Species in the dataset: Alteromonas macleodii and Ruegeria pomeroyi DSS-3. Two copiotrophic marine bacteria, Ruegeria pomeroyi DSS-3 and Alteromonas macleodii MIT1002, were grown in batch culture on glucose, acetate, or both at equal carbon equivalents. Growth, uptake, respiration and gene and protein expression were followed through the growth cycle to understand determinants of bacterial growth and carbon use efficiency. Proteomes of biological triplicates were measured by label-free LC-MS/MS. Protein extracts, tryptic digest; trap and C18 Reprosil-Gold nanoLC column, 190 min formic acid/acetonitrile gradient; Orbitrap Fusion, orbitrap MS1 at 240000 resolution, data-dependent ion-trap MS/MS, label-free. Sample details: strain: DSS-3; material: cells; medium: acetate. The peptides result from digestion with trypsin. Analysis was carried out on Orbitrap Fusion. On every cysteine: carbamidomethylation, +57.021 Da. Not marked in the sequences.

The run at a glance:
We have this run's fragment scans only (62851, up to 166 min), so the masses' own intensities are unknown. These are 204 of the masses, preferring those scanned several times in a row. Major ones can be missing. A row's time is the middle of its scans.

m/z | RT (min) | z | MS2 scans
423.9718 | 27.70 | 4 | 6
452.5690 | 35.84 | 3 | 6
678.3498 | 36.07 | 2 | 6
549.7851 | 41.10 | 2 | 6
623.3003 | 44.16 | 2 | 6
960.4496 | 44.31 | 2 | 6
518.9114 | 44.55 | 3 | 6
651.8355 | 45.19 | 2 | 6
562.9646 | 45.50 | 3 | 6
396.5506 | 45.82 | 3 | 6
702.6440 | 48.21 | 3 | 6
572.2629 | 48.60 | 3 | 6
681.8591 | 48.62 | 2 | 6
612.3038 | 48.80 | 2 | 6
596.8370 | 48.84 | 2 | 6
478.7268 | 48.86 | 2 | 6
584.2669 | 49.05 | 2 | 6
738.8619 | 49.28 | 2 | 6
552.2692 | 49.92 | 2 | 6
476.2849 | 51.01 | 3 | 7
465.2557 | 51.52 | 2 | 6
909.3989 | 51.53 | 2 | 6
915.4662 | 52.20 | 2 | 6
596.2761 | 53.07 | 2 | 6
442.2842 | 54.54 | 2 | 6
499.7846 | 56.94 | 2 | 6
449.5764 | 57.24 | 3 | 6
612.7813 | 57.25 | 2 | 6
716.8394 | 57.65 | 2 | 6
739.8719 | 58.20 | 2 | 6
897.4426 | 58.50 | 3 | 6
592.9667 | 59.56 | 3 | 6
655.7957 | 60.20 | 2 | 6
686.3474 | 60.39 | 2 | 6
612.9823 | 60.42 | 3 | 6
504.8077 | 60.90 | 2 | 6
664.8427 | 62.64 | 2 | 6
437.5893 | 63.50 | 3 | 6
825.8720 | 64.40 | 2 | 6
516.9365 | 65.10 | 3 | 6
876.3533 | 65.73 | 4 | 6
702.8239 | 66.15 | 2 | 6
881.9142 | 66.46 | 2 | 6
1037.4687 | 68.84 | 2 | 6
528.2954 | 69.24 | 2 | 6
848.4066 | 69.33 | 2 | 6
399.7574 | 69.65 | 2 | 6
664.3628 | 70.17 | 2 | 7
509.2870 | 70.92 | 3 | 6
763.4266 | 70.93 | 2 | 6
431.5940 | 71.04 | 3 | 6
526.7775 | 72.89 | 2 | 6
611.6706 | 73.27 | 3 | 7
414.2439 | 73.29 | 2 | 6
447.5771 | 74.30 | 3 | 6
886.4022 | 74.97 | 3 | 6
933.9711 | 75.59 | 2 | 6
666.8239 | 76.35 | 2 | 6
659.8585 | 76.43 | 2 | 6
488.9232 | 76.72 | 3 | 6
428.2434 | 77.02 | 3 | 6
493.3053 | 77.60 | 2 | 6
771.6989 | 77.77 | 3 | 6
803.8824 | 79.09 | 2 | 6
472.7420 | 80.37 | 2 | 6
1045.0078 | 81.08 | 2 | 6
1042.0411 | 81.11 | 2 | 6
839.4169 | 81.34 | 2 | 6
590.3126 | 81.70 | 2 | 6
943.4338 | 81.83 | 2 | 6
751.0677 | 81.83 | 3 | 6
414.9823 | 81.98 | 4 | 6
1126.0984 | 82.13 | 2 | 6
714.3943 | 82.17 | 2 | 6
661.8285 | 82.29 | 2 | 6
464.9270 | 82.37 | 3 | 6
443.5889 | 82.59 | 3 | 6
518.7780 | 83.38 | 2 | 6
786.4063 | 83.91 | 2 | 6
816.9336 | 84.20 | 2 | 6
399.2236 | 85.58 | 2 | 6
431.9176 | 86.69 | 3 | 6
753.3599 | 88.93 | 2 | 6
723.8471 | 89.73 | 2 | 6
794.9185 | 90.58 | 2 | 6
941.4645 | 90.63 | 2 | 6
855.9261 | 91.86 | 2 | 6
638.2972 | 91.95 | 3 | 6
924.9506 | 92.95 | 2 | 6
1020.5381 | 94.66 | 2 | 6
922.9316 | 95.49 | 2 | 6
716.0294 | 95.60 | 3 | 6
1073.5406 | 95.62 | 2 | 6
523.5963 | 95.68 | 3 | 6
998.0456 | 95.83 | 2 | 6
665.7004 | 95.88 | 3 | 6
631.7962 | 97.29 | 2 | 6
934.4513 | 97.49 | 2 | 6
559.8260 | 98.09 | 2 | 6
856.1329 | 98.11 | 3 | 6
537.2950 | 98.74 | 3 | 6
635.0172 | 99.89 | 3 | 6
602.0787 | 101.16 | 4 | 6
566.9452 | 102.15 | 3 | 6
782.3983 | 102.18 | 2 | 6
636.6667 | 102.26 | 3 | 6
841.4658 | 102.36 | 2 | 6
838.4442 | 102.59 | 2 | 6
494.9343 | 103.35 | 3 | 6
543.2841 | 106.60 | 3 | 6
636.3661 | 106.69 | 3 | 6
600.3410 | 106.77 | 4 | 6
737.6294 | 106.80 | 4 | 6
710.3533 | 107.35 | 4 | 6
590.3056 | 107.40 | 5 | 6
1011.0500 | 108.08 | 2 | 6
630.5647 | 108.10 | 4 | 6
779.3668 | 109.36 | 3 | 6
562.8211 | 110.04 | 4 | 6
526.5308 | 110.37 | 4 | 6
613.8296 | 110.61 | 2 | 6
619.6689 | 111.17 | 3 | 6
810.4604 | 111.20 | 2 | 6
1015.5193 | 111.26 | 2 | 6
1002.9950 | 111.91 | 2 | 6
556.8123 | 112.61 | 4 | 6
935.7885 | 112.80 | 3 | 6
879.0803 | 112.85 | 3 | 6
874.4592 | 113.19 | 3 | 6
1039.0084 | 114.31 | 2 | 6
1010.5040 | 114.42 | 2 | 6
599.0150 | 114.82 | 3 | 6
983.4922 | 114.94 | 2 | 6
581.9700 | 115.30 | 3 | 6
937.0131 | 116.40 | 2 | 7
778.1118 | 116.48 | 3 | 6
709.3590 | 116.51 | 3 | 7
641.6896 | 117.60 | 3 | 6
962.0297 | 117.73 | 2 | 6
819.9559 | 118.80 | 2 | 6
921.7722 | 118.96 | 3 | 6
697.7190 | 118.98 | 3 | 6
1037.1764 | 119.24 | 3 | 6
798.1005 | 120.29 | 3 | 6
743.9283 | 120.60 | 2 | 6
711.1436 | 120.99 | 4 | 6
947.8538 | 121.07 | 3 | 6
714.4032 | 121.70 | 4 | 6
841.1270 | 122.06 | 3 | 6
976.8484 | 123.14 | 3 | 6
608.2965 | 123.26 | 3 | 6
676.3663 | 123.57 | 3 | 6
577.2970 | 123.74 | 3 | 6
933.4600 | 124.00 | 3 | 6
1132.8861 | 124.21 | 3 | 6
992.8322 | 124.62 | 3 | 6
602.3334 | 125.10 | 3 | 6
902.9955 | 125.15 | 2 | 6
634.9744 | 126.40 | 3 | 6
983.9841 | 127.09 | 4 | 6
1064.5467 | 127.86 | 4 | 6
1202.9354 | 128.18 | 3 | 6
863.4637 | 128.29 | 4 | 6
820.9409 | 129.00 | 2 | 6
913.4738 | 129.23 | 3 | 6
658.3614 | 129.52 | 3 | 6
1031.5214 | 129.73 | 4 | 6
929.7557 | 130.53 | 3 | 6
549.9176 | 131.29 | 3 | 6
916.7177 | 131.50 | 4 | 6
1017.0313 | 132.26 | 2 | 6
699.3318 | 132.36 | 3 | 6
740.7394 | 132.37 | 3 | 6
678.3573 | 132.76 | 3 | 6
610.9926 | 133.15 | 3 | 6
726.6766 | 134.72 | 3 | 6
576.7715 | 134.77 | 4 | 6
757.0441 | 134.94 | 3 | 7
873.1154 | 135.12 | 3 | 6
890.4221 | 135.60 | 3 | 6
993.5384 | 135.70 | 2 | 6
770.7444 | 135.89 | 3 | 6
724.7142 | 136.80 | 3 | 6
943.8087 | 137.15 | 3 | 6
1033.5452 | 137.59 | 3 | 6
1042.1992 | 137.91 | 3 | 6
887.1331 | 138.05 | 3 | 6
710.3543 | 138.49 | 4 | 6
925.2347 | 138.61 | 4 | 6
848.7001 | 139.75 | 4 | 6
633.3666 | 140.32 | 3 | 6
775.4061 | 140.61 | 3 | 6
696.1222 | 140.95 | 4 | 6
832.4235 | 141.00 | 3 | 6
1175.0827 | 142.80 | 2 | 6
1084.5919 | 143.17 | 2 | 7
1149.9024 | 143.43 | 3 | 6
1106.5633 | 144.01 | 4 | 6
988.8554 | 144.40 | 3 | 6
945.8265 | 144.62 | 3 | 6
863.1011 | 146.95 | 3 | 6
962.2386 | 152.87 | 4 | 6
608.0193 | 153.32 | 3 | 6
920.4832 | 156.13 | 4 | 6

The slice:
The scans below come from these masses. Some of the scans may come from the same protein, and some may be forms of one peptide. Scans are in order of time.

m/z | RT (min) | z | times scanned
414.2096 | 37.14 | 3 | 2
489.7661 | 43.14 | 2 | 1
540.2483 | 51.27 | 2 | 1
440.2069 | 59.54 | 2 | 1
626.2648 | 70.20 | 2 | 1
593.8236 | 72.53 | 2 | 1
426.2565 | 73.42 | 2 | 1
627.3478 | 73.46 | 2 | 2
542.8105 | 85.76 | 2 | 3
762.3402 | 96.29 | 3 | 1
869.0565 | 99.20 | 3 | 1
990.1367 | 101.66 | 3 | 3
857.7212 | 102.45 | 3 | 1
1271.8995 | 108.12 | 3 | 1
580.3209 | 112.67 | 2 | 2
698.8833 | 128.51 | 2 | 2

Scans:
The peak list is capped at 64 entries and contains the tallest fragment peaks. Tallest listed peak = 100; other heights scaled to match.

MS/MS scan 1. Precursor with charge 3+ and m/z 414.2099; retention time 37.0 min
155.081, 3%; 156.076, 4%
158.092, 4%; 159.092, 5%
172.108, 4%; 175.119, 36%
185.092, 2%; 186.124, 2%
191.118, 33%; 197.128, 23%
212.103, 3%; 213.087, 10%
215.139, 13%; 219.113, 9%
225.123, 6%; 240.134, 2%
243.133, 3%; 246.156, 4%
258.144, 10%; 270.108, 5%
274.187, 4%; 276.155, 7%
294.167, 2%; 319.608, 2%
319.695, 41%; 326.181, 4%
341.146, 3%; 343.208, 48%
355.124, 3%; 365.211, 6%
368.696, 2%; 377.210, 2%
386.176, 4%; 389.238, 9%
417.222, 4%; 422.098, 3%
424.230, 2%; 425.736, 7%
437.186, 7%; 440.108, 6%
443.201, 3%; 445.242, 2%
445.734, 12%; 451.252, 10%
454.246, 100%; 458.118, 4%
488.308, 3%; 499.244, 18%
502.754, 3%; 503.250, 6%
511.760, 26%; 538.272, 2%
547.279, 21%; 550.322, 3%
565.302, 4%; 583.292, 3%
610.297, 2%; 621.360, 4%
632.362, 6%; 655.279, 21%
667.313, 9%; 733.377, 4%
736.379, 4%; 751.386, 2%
Candidates:
  FADGPDAVHRR (firm, 99%)
Source protein: Acyl-CoA dehydrogenase family protein (SPO0879, Q5LV23)
Identified fragments:
155.081, 3% = internal GP; 156.076, 4% = ?
158.092, 4% = y1-NH3; 159.092, 5% = ?
172.108, 4% = ?; 175.119, 36% = y1
185.092, 2% = internal PD-CO; 186.124, 2% = ?
191.118, 33% = a2; 197.128, 23% = ?
212.103, 3% = ?; 213.087, 10% = internal PD
215.139, 13% = ?; 219.113, 9% = b2
225.123, 6% = ?; 240.134, 2% = ?
243.133, 3% = ?; 246.156, 4% = ?
258.144, 10% = ?; 270.108, 5% = internal DGP
274.187, 4% = ?; 276.155, 7% = ?
294.167, 2% = internal HR; 319.608, 2% = ?
319.695, 41% = y5(2+); 326.181, 4% = ?
341.146, 3% = internal ADGP; 343.208, 48% = ?
355.124, 3% = ?; 365.211, 6% = ?
368.696, 2% = y6-NH3(2+); 377.210, 2% = y6(2+)
386.176, 4% = ?; 389.238, 9% = ?
417.222, 4% = y7-NH3(2+); 422.098, 3% = ?
424.230, 2% = ?; 425.736, 7% = y7(2+)
437.186, 7% = ?; 440.108, 6% = ?
443.201, 3% = ?; 445.242, 2% = y8-H2O(2+)
445.734, 12% = y8-NH3(2+); 451.252, 10% = y3-NH3
454.246, 100% = y8(2+); 458.118, 4% = ?
488.308, 3% = ?; 499.244, 18% = ?
502.754, 3% = y9-H2O(2+); 503.250, 6% = y9-NH3(2+)
511.760, 26% = y9(2+); 538.272, 2% = y10-H2O(2+)
547.279, 21% = y10(2+); 550.322, 3% = y4-NH3
565.302, 4% = ?; 583.292, 3% = ?
610.297, 2% = ?; 621.360, 4% = y5-NH3
632.362, 6% = ?; 655.279, 21% = ?
667.313, 9% = ?; 733.377, 4% = ?
736.379, 4% = y6-NH3; 751.386, 2% = ?

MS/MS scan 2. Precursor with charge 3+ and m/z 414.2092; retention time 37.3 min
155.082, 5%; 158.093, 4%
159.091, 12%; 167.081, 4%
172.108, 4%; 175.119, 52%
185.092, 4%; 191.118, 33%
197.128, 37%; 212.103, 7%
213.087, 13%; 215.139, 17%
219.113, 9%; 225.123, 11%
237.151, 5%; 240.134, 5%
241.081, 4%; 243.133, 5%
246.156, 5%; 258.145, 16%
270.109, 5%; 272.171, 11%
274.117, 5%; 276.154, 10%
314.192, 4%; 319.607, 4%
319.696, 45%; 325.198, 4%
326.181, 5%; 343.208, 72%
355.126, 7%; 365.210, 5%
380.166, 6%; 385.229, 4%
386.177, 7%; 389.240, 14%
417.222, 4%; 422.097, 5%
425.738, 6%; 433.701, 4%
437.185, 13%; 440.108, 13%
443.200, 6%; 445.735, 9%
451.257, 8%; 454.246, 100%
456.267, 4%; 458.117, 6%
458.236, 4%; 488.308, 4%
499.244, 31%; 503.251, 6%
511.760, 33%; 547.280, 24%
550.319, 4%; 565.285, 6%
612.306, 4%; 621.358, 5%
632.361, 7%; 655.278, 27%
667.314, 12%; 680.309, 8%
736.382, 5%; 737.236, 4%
Same precursor as scan 1 and at about the same time. Shared peaks include scan 1's b2, y1, y5(2+), y7(2+), y8(2+), y9(2+) and y10(2+).
Candidates:
  FADGPDAVHRR (firm, 99%)
Source protein: Acyl-CoA dehydrogenase family protein (SPO0879, Q5LV23)
Identified fragments:
155.082, 5% = internal GP; 158.093, 4% = y1-NH3
159.091, 12% = ?; 167.081, 4% = ?
172.108, 4% = ?; 175.119, 52% = y1
185.092, 4% = internal PD-CO; 191.118, 33% = a2
197.128, 37% = ?; 212.103, 7% = ?
213.087, 13% = internal PD; 215.139, 17% = ?
219.113, 9% = b2; 225.123, 11% = ?
237.151, 5% = ?; 240.134, 5% = ?
241.081, 4% = ?; 243.133, 5% = ?
246.156, 5% = ?; 258.145, 16% = ?
270.109, 5% = internal DGP; 272.171, 11% = ?
274.117, 5% = ?; 276.154, 10% = ?
314.192, 4% = y2-NH3; 319.607, 4% = ?
319.696, 45% = y5(2+); 325.198, 4% = ?
326.181, 5% = ?; 343.208, 72% = ?
355.126, 7% = ?; 365.210, 5% = ?
380.166, 6% = ?; 385.229, 4% = ?
386.177, 7% = ?; 389.240, 14% = ?
417.222, 4% = y7-NH3(2+); 422.097, 5% = ?
425.738, 6% = y7(2+); 433.701, 4% = ?
437.185, 13% = ?; 440.108, 13% = ?
443.200, 6% = ?; 445.735, 9% = y8-NH3(2+)
451.257, 8% = y3-NH3; 454.246, 100% = y8(2+)
456.267, 4% = ?; 458.117, 6% = ?
458.236, 4% = ?; 488.308, 4% = ?
499.244, 31% = ?; 503.251, 6% = y9-NH3(2+)
511.760, 33% = y9(2+); 547.280, 24% = y10(2+)
550.319, 4% = y4-NH3; 565.285, 6% = ?
612.306, 4% = ?; 621.358, 5% = y5-NH3
632.361, 7% = ?; 655.278, 27% = ?
667.314, 12% = ?; 680.309, 8% = ?
736.382, 5% = y6-NH3; 737.236, 4% = ?

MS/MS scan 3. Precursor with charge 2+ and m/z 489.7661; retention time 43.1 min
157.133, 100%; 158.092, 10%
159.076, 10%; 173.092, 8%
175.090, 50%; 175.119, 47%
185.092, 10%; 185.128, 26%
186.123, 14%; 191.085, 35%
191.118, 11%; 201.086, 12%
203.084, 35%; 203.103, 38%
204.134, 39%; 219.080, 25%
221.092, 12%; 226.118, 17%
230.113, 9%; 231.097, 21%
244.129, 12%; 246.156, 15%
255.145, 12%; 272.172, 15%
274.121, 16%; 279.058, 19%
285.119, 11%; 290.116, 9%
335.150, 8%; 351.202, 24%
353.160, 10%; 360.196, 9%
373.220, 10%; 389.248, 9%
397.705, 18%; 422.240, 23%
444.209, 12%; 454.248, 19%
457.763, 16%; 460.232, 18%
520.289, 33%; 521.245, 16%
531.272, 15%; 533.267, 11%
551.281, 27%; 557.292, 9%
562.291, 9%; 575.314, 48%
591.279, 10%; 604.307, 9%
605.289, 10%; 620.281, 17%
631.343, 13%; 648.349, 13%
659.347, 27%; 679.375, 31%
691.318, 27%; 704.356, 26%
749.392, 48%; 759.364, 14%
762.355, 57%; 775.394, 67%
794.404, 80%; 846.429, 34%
Candidates:
  ALDKEAFGK (firm, 99%)
Source protein: Acyl-CoA dehydrogenase family protein (SPO0879, Q5LV23)
Identified fragments:
157.133, 100% = a2; 158.092, 10% = ?
159.076, 10% = ?; 173.092, 8% = ?
175.090, 50% = ?; 175.119, 47% = ?
185.092, 10% = ?; 185.128, 26% = b2
186.123, 14% = y2-H2O; 191.085, 35% = ?
191.118, 11% = ?; 201.086, 12% = ?
203.084, 35% = ?; 203.103, 38% = ?
204.134, 39% = y2; 219.080, 25% = ?
221.092, 12% = ?; 226.118, 17% = ?
230.113, 9% = ?; 231.097, 21% = ?
244.129, 12% = ?; 246.156, 15% = ?
255.145, 12% = ?; 272.172, 15% = ?
274.121, 16% = ?; 279.058, 19% = ?
285.119, 11% = ?; 290.116, 9% = ?
335.150, 8% = ?; 351.202, 24% = y3
353.160, 10% = ?; 360.196, 9% = ?
373.220, 10% = ?; 389.248, 9% = ?
397.705, 18% = y7(2+); 422.240, 23% = y4
444.209, 12% = internal DKEA; 454.248, 19% = y8(2+)
457.763, 16% = ?; 460.232, 18% = ?
520.289, 33% = ?; 521.245, 16% = ?
531.272, 15% = ?; 533.267, 11% = y5-H2O
551.281, 27% = y5; 557.292, 9% = b5
562.291, 9% = ?; 575.314, 48% = ?
591.279, 10% = ?; 604.307, 9% = ?
605.289, 10% = ?; 620.281, 17% = ?
631.343, 13% = ?; 648.349, 13% = ?
659.347, 27% = ?; 679.375, 31% = y6
691.318, 27% = ?; 704.356, 26% = ?
749.392, 48% = ?; 759.364, 14% = ?
762.355, 57% = ?; 775.394, 67% = b7
794.404, 80% = y7; 846.429, 34% = ?
Likely interfering peptide: TETQFTPR, 2+, precursor 490.25. Ions: y1 (175.119) | b2 (231.097) | y2 (272.172) | y3 (373.220) | y4 (520.289) | y5 (648.349) | y6 (749.392)

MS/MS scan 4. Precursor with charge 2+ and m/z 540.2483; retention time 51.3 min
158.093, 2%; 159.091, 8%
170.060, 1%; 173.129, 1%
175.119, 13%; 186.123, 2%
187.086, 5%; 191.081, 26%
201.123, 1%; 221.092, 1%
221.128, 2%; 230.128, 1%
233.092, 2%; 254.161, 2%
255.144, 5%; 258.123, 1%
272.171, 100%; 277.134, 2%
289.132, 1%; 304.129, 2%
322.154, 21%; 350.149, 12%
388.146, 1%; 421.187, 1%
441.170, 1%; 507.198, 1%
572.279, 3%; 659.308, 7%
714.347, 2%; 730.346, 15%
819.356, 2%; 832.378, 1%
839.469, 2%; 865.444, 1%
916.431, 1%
Candidates:
  YWASGAGDPR (firm, 99%)
Source protein: Acyl-CoA dehydrogenase family protein (SPO0879, Q5LV23)
Identified fragments:
158.093, 2% = y1-NH3; 159.091, 8% = W immonium
170.060, 1% = ?; 173.129, 1% = ?
175.119, 13% = y1; 186.123, 2% = ?
187.086, 5% = ?; 191.081, 26% = ?
201.123, 1% = ?; 221.092, 1% = ?
221.128, 2% = ?; 230.128, 1% = internal WA-CO
233.092, 2% = ?; 254.161, 2% = y2-H2O
255.144, 5% = y2-NH3; 258.123, 1% = internal WA
272.171, 100% = y2; 277.134, 2% = ?
289.132, 1% = ?; 304.129, 2% = ?
322.154, 21% = a2; 350.149, 12% = b2
388.146, 1% = ?; 421.187, 1% = b3
441.170, 1% = ?; 507.198, 1% = ?
572.279, 3% = y6; 659.308, 7% = y7
714.347, 2% = ?; 730.346, 15% = y8
819.356, 2% = ?; 832.378, 1% = ?
839.469, 2% = ?; 865.444, 1% = ?
916.431, 1% = y9

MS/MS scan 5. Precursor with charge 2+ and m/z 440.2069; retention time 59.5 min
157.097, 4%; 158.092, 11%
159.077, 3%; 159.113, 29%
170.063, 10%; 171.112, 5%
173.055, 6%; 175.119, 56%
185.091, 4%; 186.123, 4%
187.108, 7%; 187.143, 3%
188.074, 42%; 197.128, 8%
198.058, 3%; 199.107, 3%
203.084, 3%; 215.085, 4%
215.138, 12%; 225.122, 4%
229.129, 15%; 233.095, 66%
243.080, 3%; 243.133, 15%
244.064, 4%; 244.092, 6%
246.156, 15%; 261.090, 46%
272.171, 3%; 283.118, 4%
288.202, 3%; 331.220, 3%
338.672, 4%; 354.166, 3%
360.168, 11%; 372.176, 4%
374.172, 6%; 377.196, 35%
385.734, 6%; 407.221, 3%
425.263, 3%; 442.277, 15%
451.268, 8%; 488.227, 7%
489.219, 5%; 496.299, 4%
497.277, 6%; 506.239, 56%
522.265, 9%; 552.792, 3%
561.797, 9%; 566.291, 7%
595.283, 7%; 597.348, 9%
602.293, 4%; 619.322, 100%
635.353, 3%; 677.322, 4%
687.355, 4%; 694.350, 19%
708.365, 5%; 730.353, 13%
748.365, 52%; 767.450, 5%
Candidates:
  MEIEMAR (firm, 99%)
Source protein: Acyl-CoA dehydrogenase family protein (SPO0879, Q5LV23)
Identified fragments:
157.097, 4% = ?; 158.092, 11% = y1-NH3
159.077, 3% = ?; 159.113, 29% = ?
170.063, 10% = ?; 171.112, 5% = ?
173.055, 6% = ?; 175.119, 56% = y1
185.091, 4% = ?; 186.123, 4% = ?
187.108, 7% = ?; 187.143, 3% = ?
188.074, 42% = ?; 197.128, 8% = ?
198.058, 3% = ?; 199.107, 3% = ?
203.084, 3% = internal MA; 215.085, 4% = ?
215.138, 12% = internal EI-CO; 225.122, 4% = internal EI-H2O
229.129, 15% = y2-NH3; 233.095, 66% = a2
243.080, 3% = b2-H2O; 243.133, 15% = internal EI
244.064, 4% = ?; 244.092, 6% = ?
246.156, 15% = y2; 261.090, 46% = b2
272.171, 3% = ?; 283.118, 4% = ?
288.202, 3% = ?; 331.220, 3% = ?
338.672, 4% = ?; 354.166, 3% = internal EIE-H2O
360.168, 11% = y3-NH3; 372.176, 4% = internal EIE
374.172, 6% = b3; 377.196, 35% = y3
385.734, 6% = ?; 407.221, 3% = ?
425.263, 3% = ?; 442.277, 15% = ?
451.268, 8% = ?; 488.227, 7% = y4-H2O
489.219, 5% = ?; 496.299, 4% = ?
497.277, 6% = ?; 506.239, 56% = y4
522.265, 9% = ?; 552.792, 3% = ?
561.797, 9% = ?; 566.291, 7% = ?
595.283, 7% = ?; 597.348, 9% = ?
602.293, 4% = y5-NH3; 619.322, 100% = y5
635.353, 3% = ?; 677.322, 4% = ?
687.355, 4% = ?; 694.350, 19% = ?
708.365, 5% = ?; 730.353, 13% = y6-H2O
748.365, 52% = y6; 767.450, 5% = ?

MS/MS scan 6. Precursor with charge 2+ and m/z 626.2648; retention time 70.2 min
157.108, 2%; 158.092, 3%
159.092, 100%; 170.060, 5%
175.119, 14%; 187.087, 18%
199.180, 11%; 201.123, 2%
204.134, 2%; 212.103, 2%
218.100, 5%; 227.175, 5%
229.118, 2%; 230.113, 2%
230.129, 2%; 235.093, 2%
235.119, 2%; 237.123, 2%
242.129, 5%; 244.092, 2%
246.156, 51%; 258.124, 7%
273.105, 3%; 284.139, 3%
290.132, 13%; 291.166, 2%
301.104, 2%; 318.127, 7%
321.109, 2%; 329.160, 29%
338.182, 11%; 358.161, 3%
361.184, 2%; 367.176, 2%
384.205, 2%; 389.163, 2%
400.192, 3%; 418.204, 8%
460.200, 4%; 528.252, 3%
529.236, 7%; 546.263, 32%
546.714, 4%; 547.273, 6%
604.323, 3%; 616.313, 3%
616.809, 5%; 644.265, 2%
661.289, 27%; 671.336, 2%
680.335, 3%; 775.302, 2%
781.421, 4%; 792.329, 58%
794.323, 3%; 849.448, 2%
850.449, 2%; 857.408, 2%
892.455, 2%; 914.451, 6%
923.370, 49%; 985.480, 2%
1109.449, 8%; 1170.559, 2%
Candidates:
  AAWMMDQGDAR (firm, 99%)
Source protein: Acyl-CoA dehydrogenase family protein (SPO0879, Q5LV23)
Identified fragments:
157.108, 2% = y1-H2O; 158.092, 3% = y1-NH3
159.092, 100% = W immonium; 170.060, 5% = ?
175.119, 14% = y1; 187.087, 18% = ?
199.180, 11% = ?; 201.123, 2% = ?
204.134, 2% = ?; 212.103, 2% = ?
218.100, 5% = ?; 227.175, 5% = ?
229.118, 2% = ?; 230.113, 2% = ?
230.129, 2% = internal AW-CO; 235.093, 2% = ?
235.119, 2% = ?; 237.123, 2% = ?
242.129, 5% = ?; 244.092, 2% = internal DQ
246.156, 51% = y2; 258.124, 7% = internal AW
273.105, 3% = ?; 284.139, 3% = ?
290.132, 13% = internal WM-CO; 291.166, 2% = ?
301.104, 2% = ?; 318.127, 7% = internal WM
321.109, 2% = ?; 329.160, 29% = b3
338.182, 11% = ?; 358.161, 3% = ?
361.184, 2% = y3; 367.176, 2% = ?
384.205, 2% = ?; 389.163, 2% = internal AWM
400.192, 3% = y4-H2O; 418.204, 8% = y4
460.200, 4% = b4; 528.252, 3% = y5-H2O
529.236, 7% = y5-NH3; 546.263, 32% = y5
546.714, 4% = y9-NH3(2+); 547.273, 6% = ?
604.323, 3% = ?; 616.313, 3% = ?
616.809, 5% = ?; 644.265, 2% = y6-NH3
661.289, 27% = y6; 671.336, 2% = ?
680.335, 3% = ?; 775.302, 2% = y7-NH3
781.421, 4% = ?; 792.329, 58% = y7
794.323, 3% = ?; 849.448, 2% = ?
850.449, 2% = ?; 857.408, 2% = ?
892.455, 2% = ?; 914.451, 6% = ?
923.370, 49% = y8; 985.480, 2% = ?
1109.449, 8% = y9; 1170.559, 2% = ?
Likely interfering peptide: IIVDTYGGAAPHGGGAFSGK, 3+, precursor 625.65. Ions: y2 (204.134) | b2 (227.175) | y3 (291.166) | y8 (680.335) | y10 (914.451) | y11 (985.480) | y14 (1170.559)

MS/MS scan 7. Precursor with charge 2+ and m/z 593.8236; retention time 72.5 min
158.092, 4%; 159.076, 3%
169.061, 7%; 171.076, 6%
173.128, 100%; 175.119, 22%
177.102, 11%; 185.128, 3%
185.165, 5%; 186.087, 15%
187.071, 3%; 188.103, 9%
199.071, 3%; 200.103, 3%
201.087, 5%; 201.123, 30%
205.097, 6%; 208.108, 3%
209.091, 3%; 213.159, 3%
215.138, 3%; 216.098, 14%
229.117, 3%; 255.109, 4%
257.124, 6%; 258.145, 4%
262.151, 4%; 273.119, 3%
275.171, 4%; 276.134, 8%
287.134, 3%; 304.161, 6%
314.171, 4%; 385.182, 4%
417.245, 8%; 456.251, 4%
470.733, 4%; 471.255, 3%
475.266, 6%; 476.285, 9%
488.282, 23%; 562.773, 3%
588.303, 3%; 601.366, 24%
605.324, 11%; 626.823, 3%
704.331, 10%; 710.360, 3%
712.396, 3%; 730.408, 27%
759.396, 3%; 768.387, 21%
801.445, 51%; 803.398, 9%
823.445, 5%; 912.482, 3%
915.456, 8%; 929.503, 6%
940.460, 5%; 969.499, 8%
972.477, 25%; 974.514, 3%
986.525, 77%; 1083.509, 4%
Candidates:
  SIGQAEIALER (firm, 99%)
Source protein: Acyl-CoA dehydrogenase family protein (SPO0879, Q5LV23)
Identified fragments:
158.092, 4% = y1-NH3; 159.076, 3% = ?
169.061, 7% = ?; 171.076, 6% = ?
173.128, 100% = a2; 175.119, 22% = y1
177.102, 11% = ?; 185.128, 3% = internal IA
185.165, 5% = ?; 186.087, 15% = internal GQ
187.071, 3% = ?; 188.103, 9% = ?
199.071, 3% = ?; 200.103, 3% = internal QA
201.087, 5% = internal AE; 201.123, 30% = b2
205.097, 6% = ?; 208.108, 3% = ?
209.091, 3% = ?; 213.159, 3% = ?
215.138, 3% = ?; 216.098, 14% = ?
229.117, 3% = ?; 255.109, 4% = ?
257.124, 6% = internal GQA; 258.145, 4% = b3
262.151, 4% = ?; 273.119, 3% = ?
275.171, 4% = ?; 276.134, 8% = ?
287.134, 3% = y2-NH3; 304.161, 6% = y2
314.171, 4% = internal AEI; 385.182, 4% = ?
417.245, 8% = y3; 456.251, 4% = y8-H2O(2+)
470.733, 4% = ?; 471.255, 3% = y4-NH3
475.266, 6% = ?; 476.285, 9% = ?
488.282, 23% = y4; 562.773, 3% = ?
588.303, 3% = ?; 601.366, 24% = y5
605.324, 11% = ?; 626.823, 3% = ?
704.331, 10% = ?; 710.360, 3% = ?
712.396, 3% = y6-H2O; 730.408, 27% = y6
759.396, 3% = ?; 768.387, 21% = ?
801.445, 51% = y7; 803.398, 9% = ?
823.445, 5% = ?; 912.482, 3% = y8-NH3
915.456, 8% = ?; 929.503, 6% = y8
940.460, 5% = ?; 969.499, 8% = y9-NH3
972.477, 25% = ?; 974.514, 3% = ?
986.525, 77% = y9; 1083.509, 4% = ?

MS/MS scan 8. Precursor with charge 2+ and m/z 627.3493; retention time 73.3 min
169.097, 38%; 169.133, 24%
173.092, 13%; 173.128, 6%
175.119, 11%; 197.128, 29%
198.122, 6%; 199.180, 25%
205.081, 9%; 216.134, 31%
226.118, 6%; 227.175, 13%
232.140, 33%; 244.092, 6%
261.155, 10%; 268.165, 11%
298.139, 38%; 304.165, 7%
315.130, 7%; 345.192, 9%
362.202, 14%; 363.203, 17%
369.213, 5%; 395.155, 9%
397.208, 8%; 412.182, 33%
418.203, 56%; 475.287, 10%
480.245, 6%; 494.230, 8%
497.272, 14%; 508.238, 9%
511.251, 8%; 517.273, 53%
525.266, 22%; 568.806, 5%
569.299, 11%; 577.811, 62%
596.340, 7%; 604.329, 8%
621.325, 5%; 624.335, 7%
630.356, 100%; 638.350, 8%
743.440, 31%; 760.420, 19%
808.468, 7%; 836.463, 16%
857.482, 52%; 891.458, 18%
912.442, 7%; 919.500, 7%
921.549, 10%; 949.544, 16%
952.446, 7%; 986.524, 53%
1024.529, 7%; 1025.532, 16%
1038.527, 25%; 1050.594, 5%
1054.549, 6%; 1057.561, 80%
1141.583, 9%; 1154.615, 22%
Candidates:
  VPAENILVGEGR (good, 90%)
Source protein: Acyl-CoA dehydrogenase family protein (SPO0879, Q5LV23)
Identified fragments:
169.097, 38% = internal PA; 169.133, 24% = a2
173.092, 13% = ?; 173.128, 6% = ?
175.119, 11% = y1; 197.128, 29% = b2
198.122, 6% = ?; 199.180, 25% = internal IL-CO
205.081, 9% = ?; 216.134, 31% = ?
226.118, 6% = ?; 227.175, 13% = internal IL
232.140, 33% = y2; 244.092, 6% = internal EN
261.155, 10% = ?; 268.165, 11% = b3
298.139, 38% = internal PAE; 304.165, 7% = ?
315.130, 7% = internal AEN; 345.192, 9% = ?
362.202, 14% = ?; 363.203, 17% = ?
369.213, 5% = a4; 395.155, 9% = ?
397.208, 8% = b4; 412.182, 33% = internal PAEN
418.203, 56% = y4; 475.287, 10% = ?
480.245, 6% = ?; 494.230, 8% = ?
497.272, 14% = ?; 508.238, 9% = ?
511.251, 8% = b5; 517.273, 53% = y5
525.266, 22% = internal PAENI; 568.806, 5% = y11-H2O(2+)
569.299, 11% = y11-NH3(2+); 577.811, 62% = y11(2+)
596.340, 7% = a6; 604.329, 8% = ?
621.325, 5% = ?; 624.335, 7% = b6
630.356, 100% = y6; 638.350, 8% = internal PAENIL
743.440, 31% = y7; 760.420, 19% = ?
808.468, 7% = ?; 836.463, 16% = ?
857.482, 52% = y8; 891.458, 18% = ?
912.442, 7% = ?; 919.500, 7% = ?
921.549, 10% = ?; 949.544, 16% = ?
952.446, 7% = ?; 986.524, 53% = y9
1024.529, 7% = ?; 1025.532, 16% = ?
1038.527, 25% = ?; 1050.594, 5% = ?
1054.549, 6% = ?; 1057.561, 80% = y10
1141.583, 9% = ?; 1154.615, 22% = y11
Likely interfering peptide: ISGDRPPLLTAD, 2+, precursor 627.84. Ions: y2 (205.081) | b8 (836.463) | b9 (949.544) | b10 (1050.594) | y10 (1054.549) | y11 (1141.583)

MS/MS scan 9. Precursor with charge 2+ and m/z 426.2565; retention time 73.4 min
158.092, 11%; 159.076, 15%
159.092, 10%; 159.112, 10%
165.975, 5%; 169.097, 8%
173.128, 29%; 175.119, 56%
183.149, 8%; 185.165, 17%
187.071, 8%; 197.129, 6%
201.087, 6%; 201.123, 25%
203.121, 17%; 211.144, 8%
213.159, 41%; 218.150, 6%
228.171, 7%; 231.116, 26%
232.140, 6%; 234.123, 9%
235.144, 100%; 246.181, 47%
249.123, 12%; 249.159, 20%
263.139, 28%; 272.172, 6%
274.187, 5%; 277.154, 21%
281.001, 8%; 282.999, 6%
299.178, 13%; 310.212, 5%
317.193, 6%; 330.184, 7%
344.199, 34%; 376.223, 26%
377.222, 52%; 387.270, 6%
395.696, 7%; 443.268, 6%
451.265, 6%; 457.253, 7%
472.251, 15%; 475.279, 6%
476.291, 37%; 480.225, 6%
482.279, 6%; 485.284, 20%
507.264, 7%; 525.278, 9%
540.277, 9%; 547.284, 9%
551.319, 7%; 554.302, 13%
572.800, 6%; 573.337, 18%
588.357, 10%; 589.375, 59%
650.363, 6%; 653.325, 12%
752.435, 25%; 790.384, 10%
Candidates:
  VYIVMVK (firm, 99%)
Source protein: Acyl-CoA dehydrogenase family protein (SPO0879, Q5LV23)
Identified fragments:
158.092, 11% = ?; 159.076, 15% = ?
159.092, 10% = ?; 159.112, 10% = ?
165.975, 5% = ?; 169.097, 8% = ?
173.128, 29% = ?; 175.119, 56% = ?
183.149, 8% = ?; 185.165, 17% = ?
187.071, 8% = ?; 197.129, 6% = ?
201.087, 6% = ?; 201.123, 25% = ?
203.121, 17% = ?; 211.144, 8% = ?
213.159, 41% = ?; 218.150, 6% = ?
228.171, 7% = y2-H2O; 231.116, 26% = ?
232.140, 6% = ?; 234.123, 9% = ?
235.144, 100% = a2; 246.181, 47% = y2
249.123, 12% = ?; 249.159, 20% = ?
263.139, 28% = b2; 272.172, 6% = ?
274.187, 5% = ?; 277.154, 21% = ?
281.001, 8% = ?; 282.999, 6% = ?
299.178, 13% = ?; 310.212, 5% = ?
317.193, 6% = ?; 330.184, 7% = internal VMV
344.199, 34% = internal IVM; 376.223, 26% = b3
377.222, 52% = y3; 387.270, 6% = ?
395.696, 7% = ?; 443.268, 6% = internal IVMV
451.265, 6% = ?; 457.253, 7% = ?
472.251, 15% = ?; 475.279, 6% = ?
476.291, 37% = y4; 480.225, 6% = ?
482.279, 6% = ?; 485.284, 20% = ?
507.264, 7% = internal YIVM; 525.278, 9% = ?
540.277, 9% = ?; 547.284, 9% = ?
551.319, 7% = ?; 554.302, 13% = ?
572.800, 6% = ?; 573.337, 18% = ?
588.357, 10% = ?; 589.375, 59% = y5
650.363, 6% = ?; 653.325, 12% = ?
752.435, 25% = y6; 790.384, 10% = ?

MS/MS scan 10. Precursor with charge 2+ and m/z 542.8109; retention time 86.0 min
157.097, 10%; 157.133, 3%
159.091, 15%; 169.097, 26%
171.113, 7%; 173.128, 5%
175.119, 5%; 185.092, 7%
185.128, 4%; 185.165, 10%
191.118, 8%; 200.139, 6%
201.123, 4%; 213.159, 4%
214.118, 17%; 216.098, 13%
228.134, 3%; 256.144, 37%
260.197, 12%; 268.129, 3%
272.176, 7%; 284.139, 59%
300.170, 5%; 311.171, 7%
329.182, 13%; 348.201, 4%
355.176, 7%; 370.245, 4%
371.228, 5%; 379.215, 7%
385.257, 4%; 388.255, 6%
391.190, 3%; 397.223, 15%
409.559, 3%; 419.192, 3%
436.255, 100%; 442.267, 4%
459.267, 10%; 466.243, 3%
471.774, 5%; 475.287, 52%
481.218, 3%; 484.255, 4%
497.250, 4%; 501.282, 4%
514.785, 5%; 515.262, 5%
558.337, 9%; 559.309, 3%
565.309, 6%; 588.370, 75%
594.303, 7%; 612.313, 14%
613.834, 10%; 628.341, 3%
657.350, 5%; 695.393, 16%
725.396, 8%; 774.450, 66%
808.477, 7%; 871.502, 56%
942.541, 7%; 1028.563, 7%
Candidates:
  AAAPWISQIK (firm, 99%)
Source protein: Acyl-CoA dehydrogenase family protein (SPO0879, Q5LV23)
Identified fragments:
157.097, 10% = ?; 157.133, 3% = ?
159.091, 15% = W immonium; 169.097, 26% = internal AP
171.113, 7% = ?; 173.128, 5% = internal IS-CO
175.119, 5% = ?; 185.092, 7% = ?
185.128, 4% = ?; 185.165, 10% = ?
191.118, 8% = ?; 200.139, 6% = ?
201.123, 4% = internal IS; 213.159, 4% = ?
214.118, 17% = b3; 216.098, 13% = internal SQ
228.134, 3% = ?; 256.144, 37% = internal PW-CO
260.197, 12% = y2; 268.129, 3% = ?
272.176, 7% = internal WI-CO; 284.139, 59% = internal PW
300.170, 5% = internal WI; 311.171, 7% = b4
329.182, 13% = internal ISQ; 348.201, 4% = ?
355.176, 7% = internal APW; 370.245, 4% = y3-H2O
371.228, 5% = y3-NH3; 379.215, 7% = y6-NH3(2+)
385.257, 4% = ?; 388.255, 6% = y3
391.190, 3% = ?; 397.223, 15% = internal PWI
409.559, 3% = ?; 419.192, 3% = ?
436.255, 100% = y7(2+); 442.267, 4% = internal ISQI
459.267, 10% = ?; 466.243, 3% = ?
471.774, 5% = y8(2+); 475.287, 52% = y4
481.218, 3% = ?; 484.255, 4% = internal PWIS
497.250, 4% = b5; 501.282, 4% = ?
514.785, 5% = ?; 515.262, 5% = internal WISQ
558.337, 9% = ?; 559.309, 3% = ?
565.309, 6% = ?; 588.370, 75% = y5
594.303, 7% = ?; 612.313, 14% = internal PWISQ
613.834, 10% = ?; 628.341, 3% = ?
657.350, 5% = ?; 695.393, 16% = ?
725.396, 8% = internal PWISQI; 774.450, 66% = y6
808.477, 7% = ?; 871.502, 56% = y7
942.541, 7% = y8; 1028.563, 7% = ?

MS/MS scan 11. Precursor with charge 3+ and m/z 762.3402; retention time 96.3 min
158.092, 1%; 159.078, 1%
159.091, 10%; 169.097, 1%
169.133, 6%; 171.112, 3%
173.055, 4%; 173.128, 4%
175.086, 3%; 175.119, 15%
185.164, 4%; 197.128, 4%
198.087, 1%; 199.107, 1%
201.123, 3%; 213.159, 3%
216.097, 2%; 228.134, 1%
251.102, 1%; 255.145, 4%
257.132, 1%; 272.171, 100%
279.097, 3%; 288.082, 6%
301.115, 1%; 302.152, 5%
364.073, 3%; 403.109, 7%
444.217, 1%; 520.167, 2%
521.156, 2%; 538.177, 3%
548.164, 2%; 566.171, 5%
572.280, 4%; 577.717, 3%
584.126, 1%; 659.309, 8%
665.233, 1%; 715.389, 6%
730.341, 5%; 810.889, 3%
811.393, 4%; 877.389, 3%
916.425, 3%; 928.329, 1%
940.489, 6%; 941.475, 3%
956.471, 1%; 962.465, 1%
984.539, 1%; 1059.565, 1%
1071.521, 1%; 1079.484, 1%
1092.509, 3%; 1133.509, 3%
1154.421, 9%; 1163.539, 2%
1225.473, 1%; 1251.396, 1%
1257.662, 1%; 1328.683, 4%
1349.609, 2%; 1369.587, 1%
Against scan 4, this peptide measures about 1205.52 Da heavier. Recurring here: that scan's y1, y2, y6, y7, y8 and y9.
Candidates:
  DGDDYVLNGEKYWASGAGDPR (firm, 99%)
Source protein: Acyl-CoA dehydrogenase family protein (SPO0879, Q5LV23)
Identified fragments:
158.092, 1% = y1-NH3; 159.078, 1% = internal AS
159.091, 10% = W immonium; 169.097, 1% = ?
169.133, 6% = ?; 171.112, 3% = ?
173.055, 4% = b2; 173.128, 4% = ?
175.086, 3% = ?; 175.119, 15% = y1
185.164, 4% = internal VL-CO; 197.128, 4% = ?
198.087, 1% = internal ASG-H2O; 199.107, 1% = ?
201.123, 3% = ?; 213.159, 3% = internal VL
216.097, 2% = internal ASG; 228.134, 1% = internal LN
251.102, 1% = internal DY-CO; 255.145, 4% = y2-NH3
257.132, 1% = ?; 272.171, 100% = y2
279.097, 3% = internal DY; 288.082, 6% = b3
301.115, 1% = internal NGE; 302.152, 5% = ?
364.073, 3% = ?; 403.109, 7% = b4
444.217, 1% = y4; 520.167, 2% = ?
521.156, 2% = ?; 538.177, 3% = a5
548.164, 2% = b5-H2O; 566.171, 5% = b5
572.280, 4% = y6; 577.717, 3% = ?
584.126, 1% = ?; 659.309, 8% = y7
665.233, 1% = b6; 715.389, 6% = ?
730.341, 5% = y8; 810.889, 3% = y15(2+)
811.393, 4% = y15(2+) M+1; 877.389, 3% = ?
916.425, 3% = y9; 928.329, 1% = ?
940.489, 6% = ?; 941.475, 3% = ?
956.471, 1% = ?; 962.465, 1% = ?
984.539, 1% = ?; 1059.565, 1% = ?
1071.521, 1% = ?; 1079.484, 1% = y10
1092.509, 3% = ?; 1133.509, 3% = ?
1154.421, 9% = ?; 1163.539, 2% = ?
1225.473, 1% = ?; 1251.396, 1% = ?
1257.662, 1% = ?; 1328.683, 4% = ?
1349.609, 2% = ?; 1369.587, 1% = b12

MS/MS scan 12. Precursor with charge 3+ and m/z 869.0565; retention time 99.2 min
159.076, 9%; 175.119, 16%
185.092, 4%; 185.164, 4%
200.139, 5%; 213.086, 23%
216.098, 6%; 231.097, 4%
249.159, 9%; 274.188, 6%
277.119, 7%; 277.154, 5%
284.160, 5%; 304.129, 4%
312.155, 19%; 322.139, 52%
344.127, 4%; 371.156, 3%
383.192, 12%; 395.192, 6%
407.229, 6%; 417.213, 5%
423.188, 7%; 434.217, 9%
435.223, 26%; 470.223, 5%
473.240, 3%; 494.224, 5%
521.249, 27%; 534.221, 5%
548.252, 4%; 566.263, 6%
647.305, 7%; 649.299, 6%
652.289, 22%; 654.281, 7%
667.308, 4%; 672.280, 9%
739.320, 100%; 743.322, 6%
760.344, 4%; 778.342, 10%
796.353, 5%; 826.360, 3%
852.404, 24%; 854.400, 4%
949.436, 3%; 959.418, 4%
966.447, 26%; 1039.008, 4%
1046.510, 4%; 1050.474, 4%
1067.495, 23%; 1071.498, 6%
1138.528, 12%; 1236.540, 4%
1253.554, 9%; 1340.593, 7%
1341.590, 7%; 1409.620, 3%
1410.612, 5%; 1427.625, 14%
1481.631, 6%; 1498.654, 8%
Candidates:
  SAYLMTEPDVASSDATNISMSCVR (firm, 99%)
Source protein: Acyl-CoA dehydrogenase family protein (SPO0879, Q5LV23)
Identified fragments:
159.076, 9% = b2; 175.119, 16% = y1
185.092, 4% = internal PD-CO; 185.164, 4% = ?
200.139, 5% = ?; 213.086, 23% = internal PD
216.098, 6% = internal TN; 231.097, 4% = internal TE
249.159, 9% = internal YL-CO; 274.188, 6% = y2
277.119, 7% = ?; 277.154, 5% = internal YL
284.160, 5% = ?; 304.129, 4% = b3-H2O
312.155, 19% = internal PDV; 322.139, 52% = b3
344.127, 4% = ?; 371.156, 3% = ?
383.192, 12% = internal PDVA; 395.192, 6% = ?
407.229, 6% = a4; 417.213, 5% = b4-H2O
423.188, 7% = ?; 434.217, 9% = y3
435.223, 26% = b4; 470.223, 5% = internal PDVAS
473.240, 3% = ?; 494.224, 5% = ?
521.249, 27% = y4; 534.221, 5% = ?
548.252, 4% = b5-H2O; 566.263, 6% = b5
647.305, 7% = ?; 649.299, 6% = b6-H2O
652.289, 22% = y5; 654.281, 7% = ?
667.308, 4% = b6; 672.280, 9% = ?
739.320, 100% = y6; 743.322, 6% = ?
760.344, 4% = ?; 778.342, 10% = b7-H2O
796.353, 5% = b7; 826.360, 3% = ?
852.404, 24% = y7; 854.400, 4% = ?
949.436, 3% = ?; 959.418, 4% = ?
966.447, 26% = y8; 1039.008, 4% = ?
1046.510, 4% = ?; 1050.474, 4% = y9-NH3
1067.495, 23% = y9; 1071.498, 6% = ?
1138.528, 12% = y10; 1236.540, 4% = y11-NH3
1253.554, 9% = y11; 1340.593, 7% = y12
1341.590, 7% = y12 M+1; 1409.620, 3% = y13-H2O
1410.612, 5% = y13-H2O M+1; 1427.625, 14% = y13
1481.631, 6% = y14-NH3; 1498.654, 8% = y14

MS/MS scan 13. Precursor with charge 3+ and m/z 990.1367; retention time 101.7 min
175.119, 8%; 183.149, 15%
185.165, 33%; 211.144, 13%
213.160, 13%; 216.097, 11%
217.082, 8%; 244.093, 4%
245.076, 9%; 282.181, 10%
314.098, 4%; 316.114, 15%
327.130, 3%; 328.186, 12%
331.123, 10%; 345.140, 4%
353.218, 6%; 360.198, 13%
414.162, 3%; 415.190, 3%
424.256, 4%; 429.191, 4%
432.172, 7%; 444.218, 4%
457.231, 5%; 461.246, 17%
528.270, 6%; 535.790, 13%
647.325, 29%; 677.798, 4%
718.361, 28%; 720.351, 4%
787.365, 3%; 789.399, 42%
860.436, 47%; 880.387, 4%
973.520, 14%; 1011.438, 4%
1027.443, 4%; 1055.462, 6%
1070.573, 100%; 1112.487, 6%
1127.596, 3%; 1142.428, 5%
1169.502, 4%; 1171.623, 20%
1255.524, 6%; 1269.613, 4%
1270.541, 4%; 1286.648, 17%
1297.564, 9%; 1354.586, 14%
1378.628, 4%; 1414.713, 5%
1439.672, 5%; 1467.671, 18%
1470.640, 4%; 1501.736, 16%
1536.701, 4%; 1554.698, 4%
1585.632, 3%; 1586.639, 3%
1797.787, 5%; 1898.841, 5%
Candidates:
  VIDEAMQMHGGQGISQDTPLAAAWTGQR (firm, 99%)
Source protein: Acyl-CoA dehydrogenase family protein (SPO0879, Q5LV23)
Identified fragments:
175.119, 8% = y1; 183.149, 15% = internal PL-CO
185.165, 33% = a2; 211.144, 13% = internal PL
213.160, 13% = b2; 216.097, 11% = internal SQ
217.082, 8% = internal DT; 244.093, 4% = internal QD
245.076, 9% = internal DE; 282.181, 10% = internal PLA
314.098, 4% = ?; 316.114, 15% = internal DEA
327.130, 3% = internal QDT-H2O; 328.186, 12% = b3
331.123, 10% = internal SQD; 345.140, 4% = internal QDT
353.218, 6% = internal PLAA; 360.198, 13% = y3
414.162, 3% = ?; 415.190, 3% = ?
424.256, 4% = internal PLAAA; 429.191, 4% = ?
432.172, 7% = internal SQDT; 444.218, 4% = y4-NH3
457.231, 5% = b4; 461.246, 17% = y4
528.270, 6% = b5; 535.790, 13% = y10(2+)
647.325, 29% = y5; 677.798, 4% = b13(2+)
718.361, 28% = y6; 720.351, 4% = ?
787.365, 3% = b7; 789.399, 42% = y7
860.436, 47% = y8; 880.387, 4% = ?
973.520, 14% = y9; 1011.438, 4% = ?
1027.443, 4% = ?; 1055.462, 6% = b9
1070.573, 100% = y10; 1112.487, 6% = b10
1127.596, 3% = ?; 1142.428, 5% = ?
1169.502, 4% = b11; 1171.623, 20% = y11
1255.524, 6% = ?; 1269.613, 4% = y12-NH3
1270.541, 4% = ?; 1286.648, 17% = y12
1297.564, 9% = b12; 1354.586, 14% = b13
1378.628, 4% = y26(2+); 1414.713, 5% = y13
1439.672, 5% = a14; 1467.671, 18% = b14
1470.640, 4% = ?; 1501.736, 16% = y14
1536.701, 4% = b15-H2O; 1554.698, 4% = b15
1585.632, 3% = ?; 1586.639, 3% = ?
1797.787, 5% = b17; 1898.841, 5% = b18

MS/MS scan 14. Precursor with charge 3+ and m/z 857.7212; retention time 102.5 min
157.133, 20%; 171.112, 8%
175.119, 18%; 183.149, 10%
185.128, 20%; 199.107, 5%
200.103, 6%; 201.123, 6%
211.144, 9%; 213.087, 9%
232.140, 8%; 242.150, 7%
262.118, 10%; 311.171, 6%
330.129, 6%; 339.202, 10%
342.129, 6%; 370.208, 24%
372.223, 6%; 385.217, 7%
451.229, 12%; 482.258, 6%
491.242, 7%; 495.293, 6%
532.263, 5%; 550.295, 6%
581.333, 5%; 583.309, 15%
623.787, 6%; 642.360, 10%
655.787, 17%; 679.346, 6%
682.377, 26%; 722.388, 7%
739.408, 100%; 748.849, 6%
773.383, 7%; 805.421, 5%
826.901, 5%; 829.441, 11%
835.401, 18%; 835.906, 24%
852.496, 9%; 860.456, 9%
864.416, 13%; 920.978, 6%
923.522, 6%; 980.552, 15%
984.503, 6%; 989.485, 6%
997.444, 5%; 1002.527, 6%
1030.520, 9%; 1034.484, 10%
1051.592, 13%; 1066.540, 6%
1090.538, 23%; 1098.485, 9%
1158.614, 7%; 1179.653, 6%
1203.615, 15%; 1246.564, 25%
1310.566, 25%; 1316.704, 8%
Candidates:
  TPLAAEVFNCSAPDTGNM[Oxidation]EVFER (firm, 99%)
Source protein: Acyl-CoA dehydrogenase family protein (SPO0879, Q5LV23)
Identified fragments:
157.133, 20% = ?; 171.112, 8% = a2
175.119, 18% = y1; 183.149, 10% = ?
185.128, 20% = ?; 199.107, 5% = b2
200.103, 6% = ?; 201.123, 6% = ?
211.144, 9% = ?; 213.087, 9% = ?
232.140, 8% = ?; 242.150, 7% = ?
262.118, 10% = ?; 311.171, 6% = ?
330.129, 6% = ?; 339.202, 10% = ?
342.129, 6% = ?; 370.208, 24% = ?
372.223, 6% = ?; 385.217, 7% = ?
451.229, 12% = y3; 482.258, 6% = internal PLAAE
491.242, 7% = ?; 495.293, 6% = ?
532.263, 5% = ?; 550.295, 6% = y4
581.333, 5% = internal PLAAEV; 583.309, 15% = b6
623.787, 6% = y11-CH4SO(2+); 642.360, 10% = ?
655.787, 17% = y11(2+); 679.346, 6% = y5
682.377, 26% = b7; 722.388, 7% = ?
739.408, 100% = ?; 748.849, 6% = ?
773.383, 7% = ?; 805.421, 5% = ?
826.901, 5% = ?; 829.441, 11% = b8
835.401, 18% = ?; 835.906, 24% = ?
852.496, 9% = ?; 860.456, 9% = ?
864.416, 13% = ?; 920.978, 6% = ?
923.522, 6% = ?; 980.552, 15% = ?
984.503, 6% = ?; 989.485, 6% = ?
997.444, 5% = y8; 1002.527, 6% = ?
1030.520, 9% = ?; 1034.484, 10% = y9-CH4SO
1051.592, 13% = ?; 1066.540, 6% = ?
1090.538, 23% = ?; 1098.485, 9% = y9
1158.614, 7% = ?; 1179.653, 6% = ?
1203.615, 15% = ?; 1246.564, 25% = y11-CH4SO
1310.566, 25% = y11; 1316.704, 8% = ?

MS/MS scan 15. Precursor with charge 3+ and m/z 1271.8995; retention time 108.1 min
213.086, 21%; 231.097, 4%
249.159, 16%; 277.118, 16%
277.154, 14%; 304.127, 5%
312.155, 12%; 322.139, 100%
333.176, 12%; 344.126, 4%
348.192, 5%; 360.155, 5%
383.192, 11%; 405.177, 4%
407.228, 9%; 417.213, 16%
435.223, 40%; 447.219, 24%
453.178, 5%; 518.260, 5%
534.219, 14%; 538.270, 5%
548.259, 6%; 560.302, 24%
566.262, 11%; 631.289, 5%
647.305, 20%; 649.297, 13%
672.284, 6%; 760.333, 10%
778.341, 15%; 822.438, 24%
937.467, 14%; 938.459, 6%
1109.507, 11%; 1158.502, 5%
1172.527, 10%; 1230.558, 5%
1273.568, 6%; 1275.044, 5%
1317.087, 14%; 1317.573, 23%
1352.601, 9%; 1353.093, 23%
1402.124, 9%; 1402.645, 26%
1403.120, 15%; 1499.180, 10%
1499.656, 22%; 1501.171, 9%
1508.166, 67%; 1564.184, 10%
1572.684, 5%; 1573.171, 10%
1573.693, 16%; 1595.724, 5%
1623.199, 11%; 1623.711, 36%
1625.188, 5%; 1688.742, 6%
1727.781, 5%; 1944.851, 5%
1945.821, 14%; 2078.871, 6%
Candidates:
  SAYLMTEPDVASSDATNISMSCVRDGDDYVLNGEK as its M+3 isotope (firm, 99%)
Source protein: Acyl-CoA dehydrogenase family protein (SPO0879, Q5LV23)
Identified fragments:
213.086, 21% = internal PD; 231.097, 4% = internal TE
249.159, 16% = internal YL-CO; 277.118, 16% = ?
277.154, 14% = internal YL; 304.127, 5% = b3-H2O
312.155, 12% = internal PDV; 322.139, 100% = b3
333.176, 12% = y3; 344.126, 4% = ?
348.192, 5% = internal AYL; 360.155, 5% = ?
383.192, 11% = internal PDVA; 405.177, 4% = ?
407.228, 9% = a4; 417.213, 16% = b4-H2O
435.223, 40% = b4; 447.219, 24% = y4
453.178, 5% = ?; 518.260, 5% = ?
534.219, 14% = ?; 538.270, 5% = a5
548.259, 6% = b5-H2O; 560.302, 24% = y5
566.262, 11% = b5; 631.289, 5% = ?
647.305, 20% = ?; 649.297, 13% = b6-H2O
672.284, 6% = ?; 760.333, 10% = ?
778.341, 15% = b7-H2O; 822.438, 24% = y7
937.467, 14% = y8; 938.459, 6% = ?
1109.507, 11% = y10; 1158.502, 5% = ?
1172.527, 10% = y21(2+); 1230.558, 5% = ?
1273.568, 6% = y23(2+); 1275.044, 5% = ?
1317.087, 14% = ?; 1317.573, 23% = ?
1352.601, 9% = b13; 1353.093, 23% = ?
1402.124, 9% = y26(2+); 1402.645, 26% = ?
1403.120, 15% = ?; 1499.180, 10% = ?
1499.656, 22% = y28-NH3(2+); 1501.171, 9% = ?
1508.166, 67% = y28(2+); 1564.184, 10% = y29-NH3(2+)
1572.684, 5% = y29(2+); 1573.171, 10% = ?
1573.693, 16% = ?; 1595.724, 5% = ?
1623.199, 11% = y30(2+); 1623.711, 36% = y30(2+) M+1
1625.188, 5% = ?; 1688.742, 6% = y31(2+)
1727.781, 5% = ?; 1944.851, 5% = y17
1945.821, 14% = ?; 2078.871, 6% = ?

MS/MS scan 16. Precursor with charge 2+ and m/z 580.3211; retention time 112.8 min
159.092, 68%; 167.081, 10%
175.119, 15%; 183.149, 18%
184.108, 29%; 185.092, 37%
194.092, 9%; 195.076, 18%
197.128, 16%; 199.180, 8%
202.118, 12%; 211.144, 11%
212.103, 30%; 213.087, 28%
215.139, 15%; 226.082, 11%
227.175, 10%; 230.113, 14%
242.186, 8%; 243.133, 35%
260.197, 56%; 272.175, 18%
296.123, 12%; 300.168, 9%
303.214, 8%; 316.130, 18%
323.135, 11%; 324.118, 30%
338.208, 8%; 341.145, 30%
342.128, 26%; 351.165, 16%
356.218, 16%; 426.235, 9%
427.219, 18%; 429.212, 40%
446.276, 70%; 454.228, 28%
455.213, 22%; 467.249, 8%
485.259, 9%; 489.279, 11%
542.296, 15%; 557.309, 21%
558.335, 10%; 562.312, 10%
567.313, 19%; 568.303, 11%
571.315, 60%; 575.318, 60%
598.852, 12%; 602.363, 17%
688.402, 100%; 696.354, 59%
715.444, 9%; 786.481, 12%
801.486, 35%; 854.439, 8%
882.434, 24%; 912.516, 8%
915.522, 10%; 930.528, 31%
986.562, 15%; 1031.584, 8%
Candidates:
  QTEILEWLK (firm, 99%)
Source protein: Acyl-CoA dehydrogenase family protein (SPO0879, Q5LV23)
Identified fragments:
159.092, 68% = W immonium; 167.081, 10% = ?
175.119, 15% = ?; 183.149, 18% = ?
184.108, 29% = ?; 185.092, 37% = ?
194.092, 9% = ?; 195.076, 18% = ?
197.128, 16% = ?; 199.180, 8% = internal IL-CO
202.118, 12% = a2; 211.144, 11% = ?
212.103, 30% = b2-H2O; 213.087, 28% = b2-NH3
215.139, 15% = internal EI-CO; 226.082, 11% = ?
227.175, 10% = internal IL; 230.113, 14% = b2
242.186, 8% = y2-H2O; 243.133, 35% = internal EI
260.197, 56% = y2; 272.175, 18% = internal WL-CO
296.123, 12% = ?; 300.168, 9% = internal WL
303.214, 8% = ?; 316.130, 18% = internal EW
323.135, 11% = ?; 324.118, 30% = ?
338.208, 8% = internal EIL-H2O; 341.145, 30% = b3-H2O
342.128, 26% = b3-NH3; 351.165, 16% = ?
356.218, 16% = internal EIL; 426.235, 9% = ?
427.219, 18% = ?; 429.212, 40% = internal LEW
446.276, 70% = y3; 454.228, 28% = b4-H2O
455.213, 22% = b4-NH3; 467.249, 8% = ?
485.259, 9% = internal EILE; 489.279, 11% = ?
542.296, 15% = internal ILEW; 557.309, 21% = y4-H2O
558.335, 10% = ?; 562.312, 10% = ?
567.313, 19% = b5-H2O; 568.303, 11% = b5-NH3
571.315, 60% = p-H2O(2+); 575.318, 60% = y4
598.852, 12% = ?; 602.363, 17% = ?
688.402, 100% = y5; 696.354, 59% = b6-H2O
715.444, 9% = ?; 786.481, 12% = ?
801.486, 35% = y6; 854.439, 8% = ?
882.434, 24% = b7-H2O; 912.516, 8% = y7-H2O
915.522, 10% = ?; 930.528, 31% = y7
986.562, 15% = ?; 1031.584, 8% = y8

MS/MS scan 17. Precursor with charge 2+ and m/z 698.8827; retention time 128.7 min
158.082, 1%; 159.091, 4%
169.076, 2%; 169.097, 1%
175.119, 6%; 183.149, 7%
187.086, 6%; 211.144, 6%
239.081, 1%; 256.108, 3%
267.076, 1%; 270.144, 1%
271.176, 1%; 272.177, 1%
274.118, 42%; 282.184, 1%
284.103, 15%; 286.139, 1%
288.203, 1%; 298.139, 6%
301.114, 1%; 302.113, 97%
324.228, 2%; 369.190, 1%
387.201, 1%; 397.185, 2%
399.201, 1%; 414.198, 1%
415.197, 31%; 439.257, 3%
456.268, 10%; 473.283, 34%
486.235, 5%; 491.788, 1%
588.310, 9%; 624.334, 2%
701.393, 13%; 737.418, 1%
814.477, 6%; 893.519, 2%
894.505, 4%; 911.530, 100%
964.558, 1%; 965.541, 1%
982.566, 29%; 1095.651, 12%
Candidates:
  DWLAPLLDGQIR (firm, 99%)
Source protein: Acyl-CoA dehydrogenase family protein (SPO0879, Q5LV23)
Identified fragments:
158.082, 1% = ?; 159.091, 4% = W immonium
169.076, 2% = ?; 169.097, 1% = internal AP
175.119, 6% = y1; 183.149, 7% = internal PL-CO
187.086, 6% = ?; 211.144, 6% = internal PL
239.081, 1% = ?; 256.108, 3% = ?
267.076, 1% = ?; 270.144, 1% = ?
271.176, 1% = y2-NH3; 272.177, 1% = ?
274.118, 42% = a2; 282.184, 1% = ?
284.103, 15% = b2-H2O; 286.139, 1% = internal LDG
288.203, 1% = y2; 298.139, 6% = ?
301.114, 1% = internal DGQ; 302.113, 97% = b2
324.228, 2% = internal PLL; 369.190, 1% = ?
387.201, 1% = a3; 397.185, 2% = b3-H2O
399.201, 1% = ?; 414.198, 1% = internal LDGQ
415.197, 31% = b3; 439.257, 3% = internal PLLD
456.268, 10% = y8(2+); 473.283, 34% = y4
486.235, 5% = b4; 491.788, 1% = y9(2+)
588.310, 9% = y5; 624.334, 2% = internal PLLDGQ
701.393, 13% = y6; 737.418, 1% = ?
814.477, 6% = y7; 893.519, 2% = y8-H2O
894.505, 4% = y8-NH3; 911.530, 100% = y8
964.558, 1% = y9-H2O; 965.541, 1% = y9-NH3
982.566, 29% = y9; 1095.651, 12% = y10

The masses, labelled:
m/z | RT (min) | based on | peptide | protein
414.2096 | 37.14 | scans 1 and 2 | FADGPDAVHRR | Acyl-CoA dehydrogenase family protein (Q5LV23)
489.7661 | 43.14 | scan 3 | ALDKEAFGK | Acyl-CoA dehydrogenase family protein (Q5LV23)
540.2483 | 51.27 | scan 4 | YWASGAGDPR | Acyl-CoA dehydrogenase family protein (Q5LV23)
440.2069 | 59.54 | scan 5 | MEIEMAR | Acyl-CoA dehydrogenase family protein (Q5LV23)
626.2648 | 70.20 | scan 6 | AAWMMDQGDAR | Acyl-CoA dehydrogenase family protein (Q5LV23)
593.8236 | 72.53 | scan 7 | SIGQAEIALER | Acyl-CoA dehydrogenase family protein (Q5LV23)
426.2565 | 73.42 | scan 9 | VYIVMVK | Acyl-CoA dehydrogenase family protein (Q5LV23)
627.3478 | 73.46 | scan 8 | VPAENILVGEGR | Acyl-CoA dehydrogenase family protein (Q5LV23)
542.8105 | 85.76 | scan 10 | AAAPWISQIK | Acyl-CoA dehydrogenase family protein (Q5LV23)
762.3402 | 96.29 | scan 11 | DGDDYVLNGEKYWASGAGDPR | Acyl-CoA dehydrogenase family protein (Q5LV23)
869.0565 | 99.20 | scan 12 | SAYLMTEPDVASSDATNISMSCVR | Acyl-CoA dehydrogenase family protein (Q5LV23)
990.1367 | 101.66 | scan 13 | VIDEAMQMHGGQGISQDTPLAAAWTGQR | Acyl-CoA dehydrogenase family protein (Q5LV23)
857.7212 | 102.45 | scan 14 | TPLAAEVFNCSAPDTGNM[Oxidation]EVFER | Acyl-CoA dehydrogenase family protein (Q5LV23)
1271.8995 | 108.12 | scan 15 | SAYLMTEPDVASSDATNISMSCVRDGDDYVLNGEK as its M+3 isotope | Acyl-CoA dehydrogenase family protein (Q5LV23)
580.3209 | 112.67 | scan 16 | QTEILEWLK | Acyl-CoA dehydrogenase family protein (Q5LV23)
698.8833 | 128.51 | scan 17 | DWLAPLLDGQIR | Acyl-CoA dehydrogenase family protein (Q5LV23)

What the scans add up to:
- Scans 1, 2, 3, 4, 5, 6, 7, 8, 9, 10, 11, 12, 13, 14, 15, 16 and 17: 16 peptides of Acyl-CoA dehydrogenase family protein (SPO0879, Q5LV23). These scans cover residues 49-57, 94-116, 125-181, 184-190, 242-253, 273-283, 288-296, 313-319, 325-345, 355-382 and 386-396 of its 411 residues.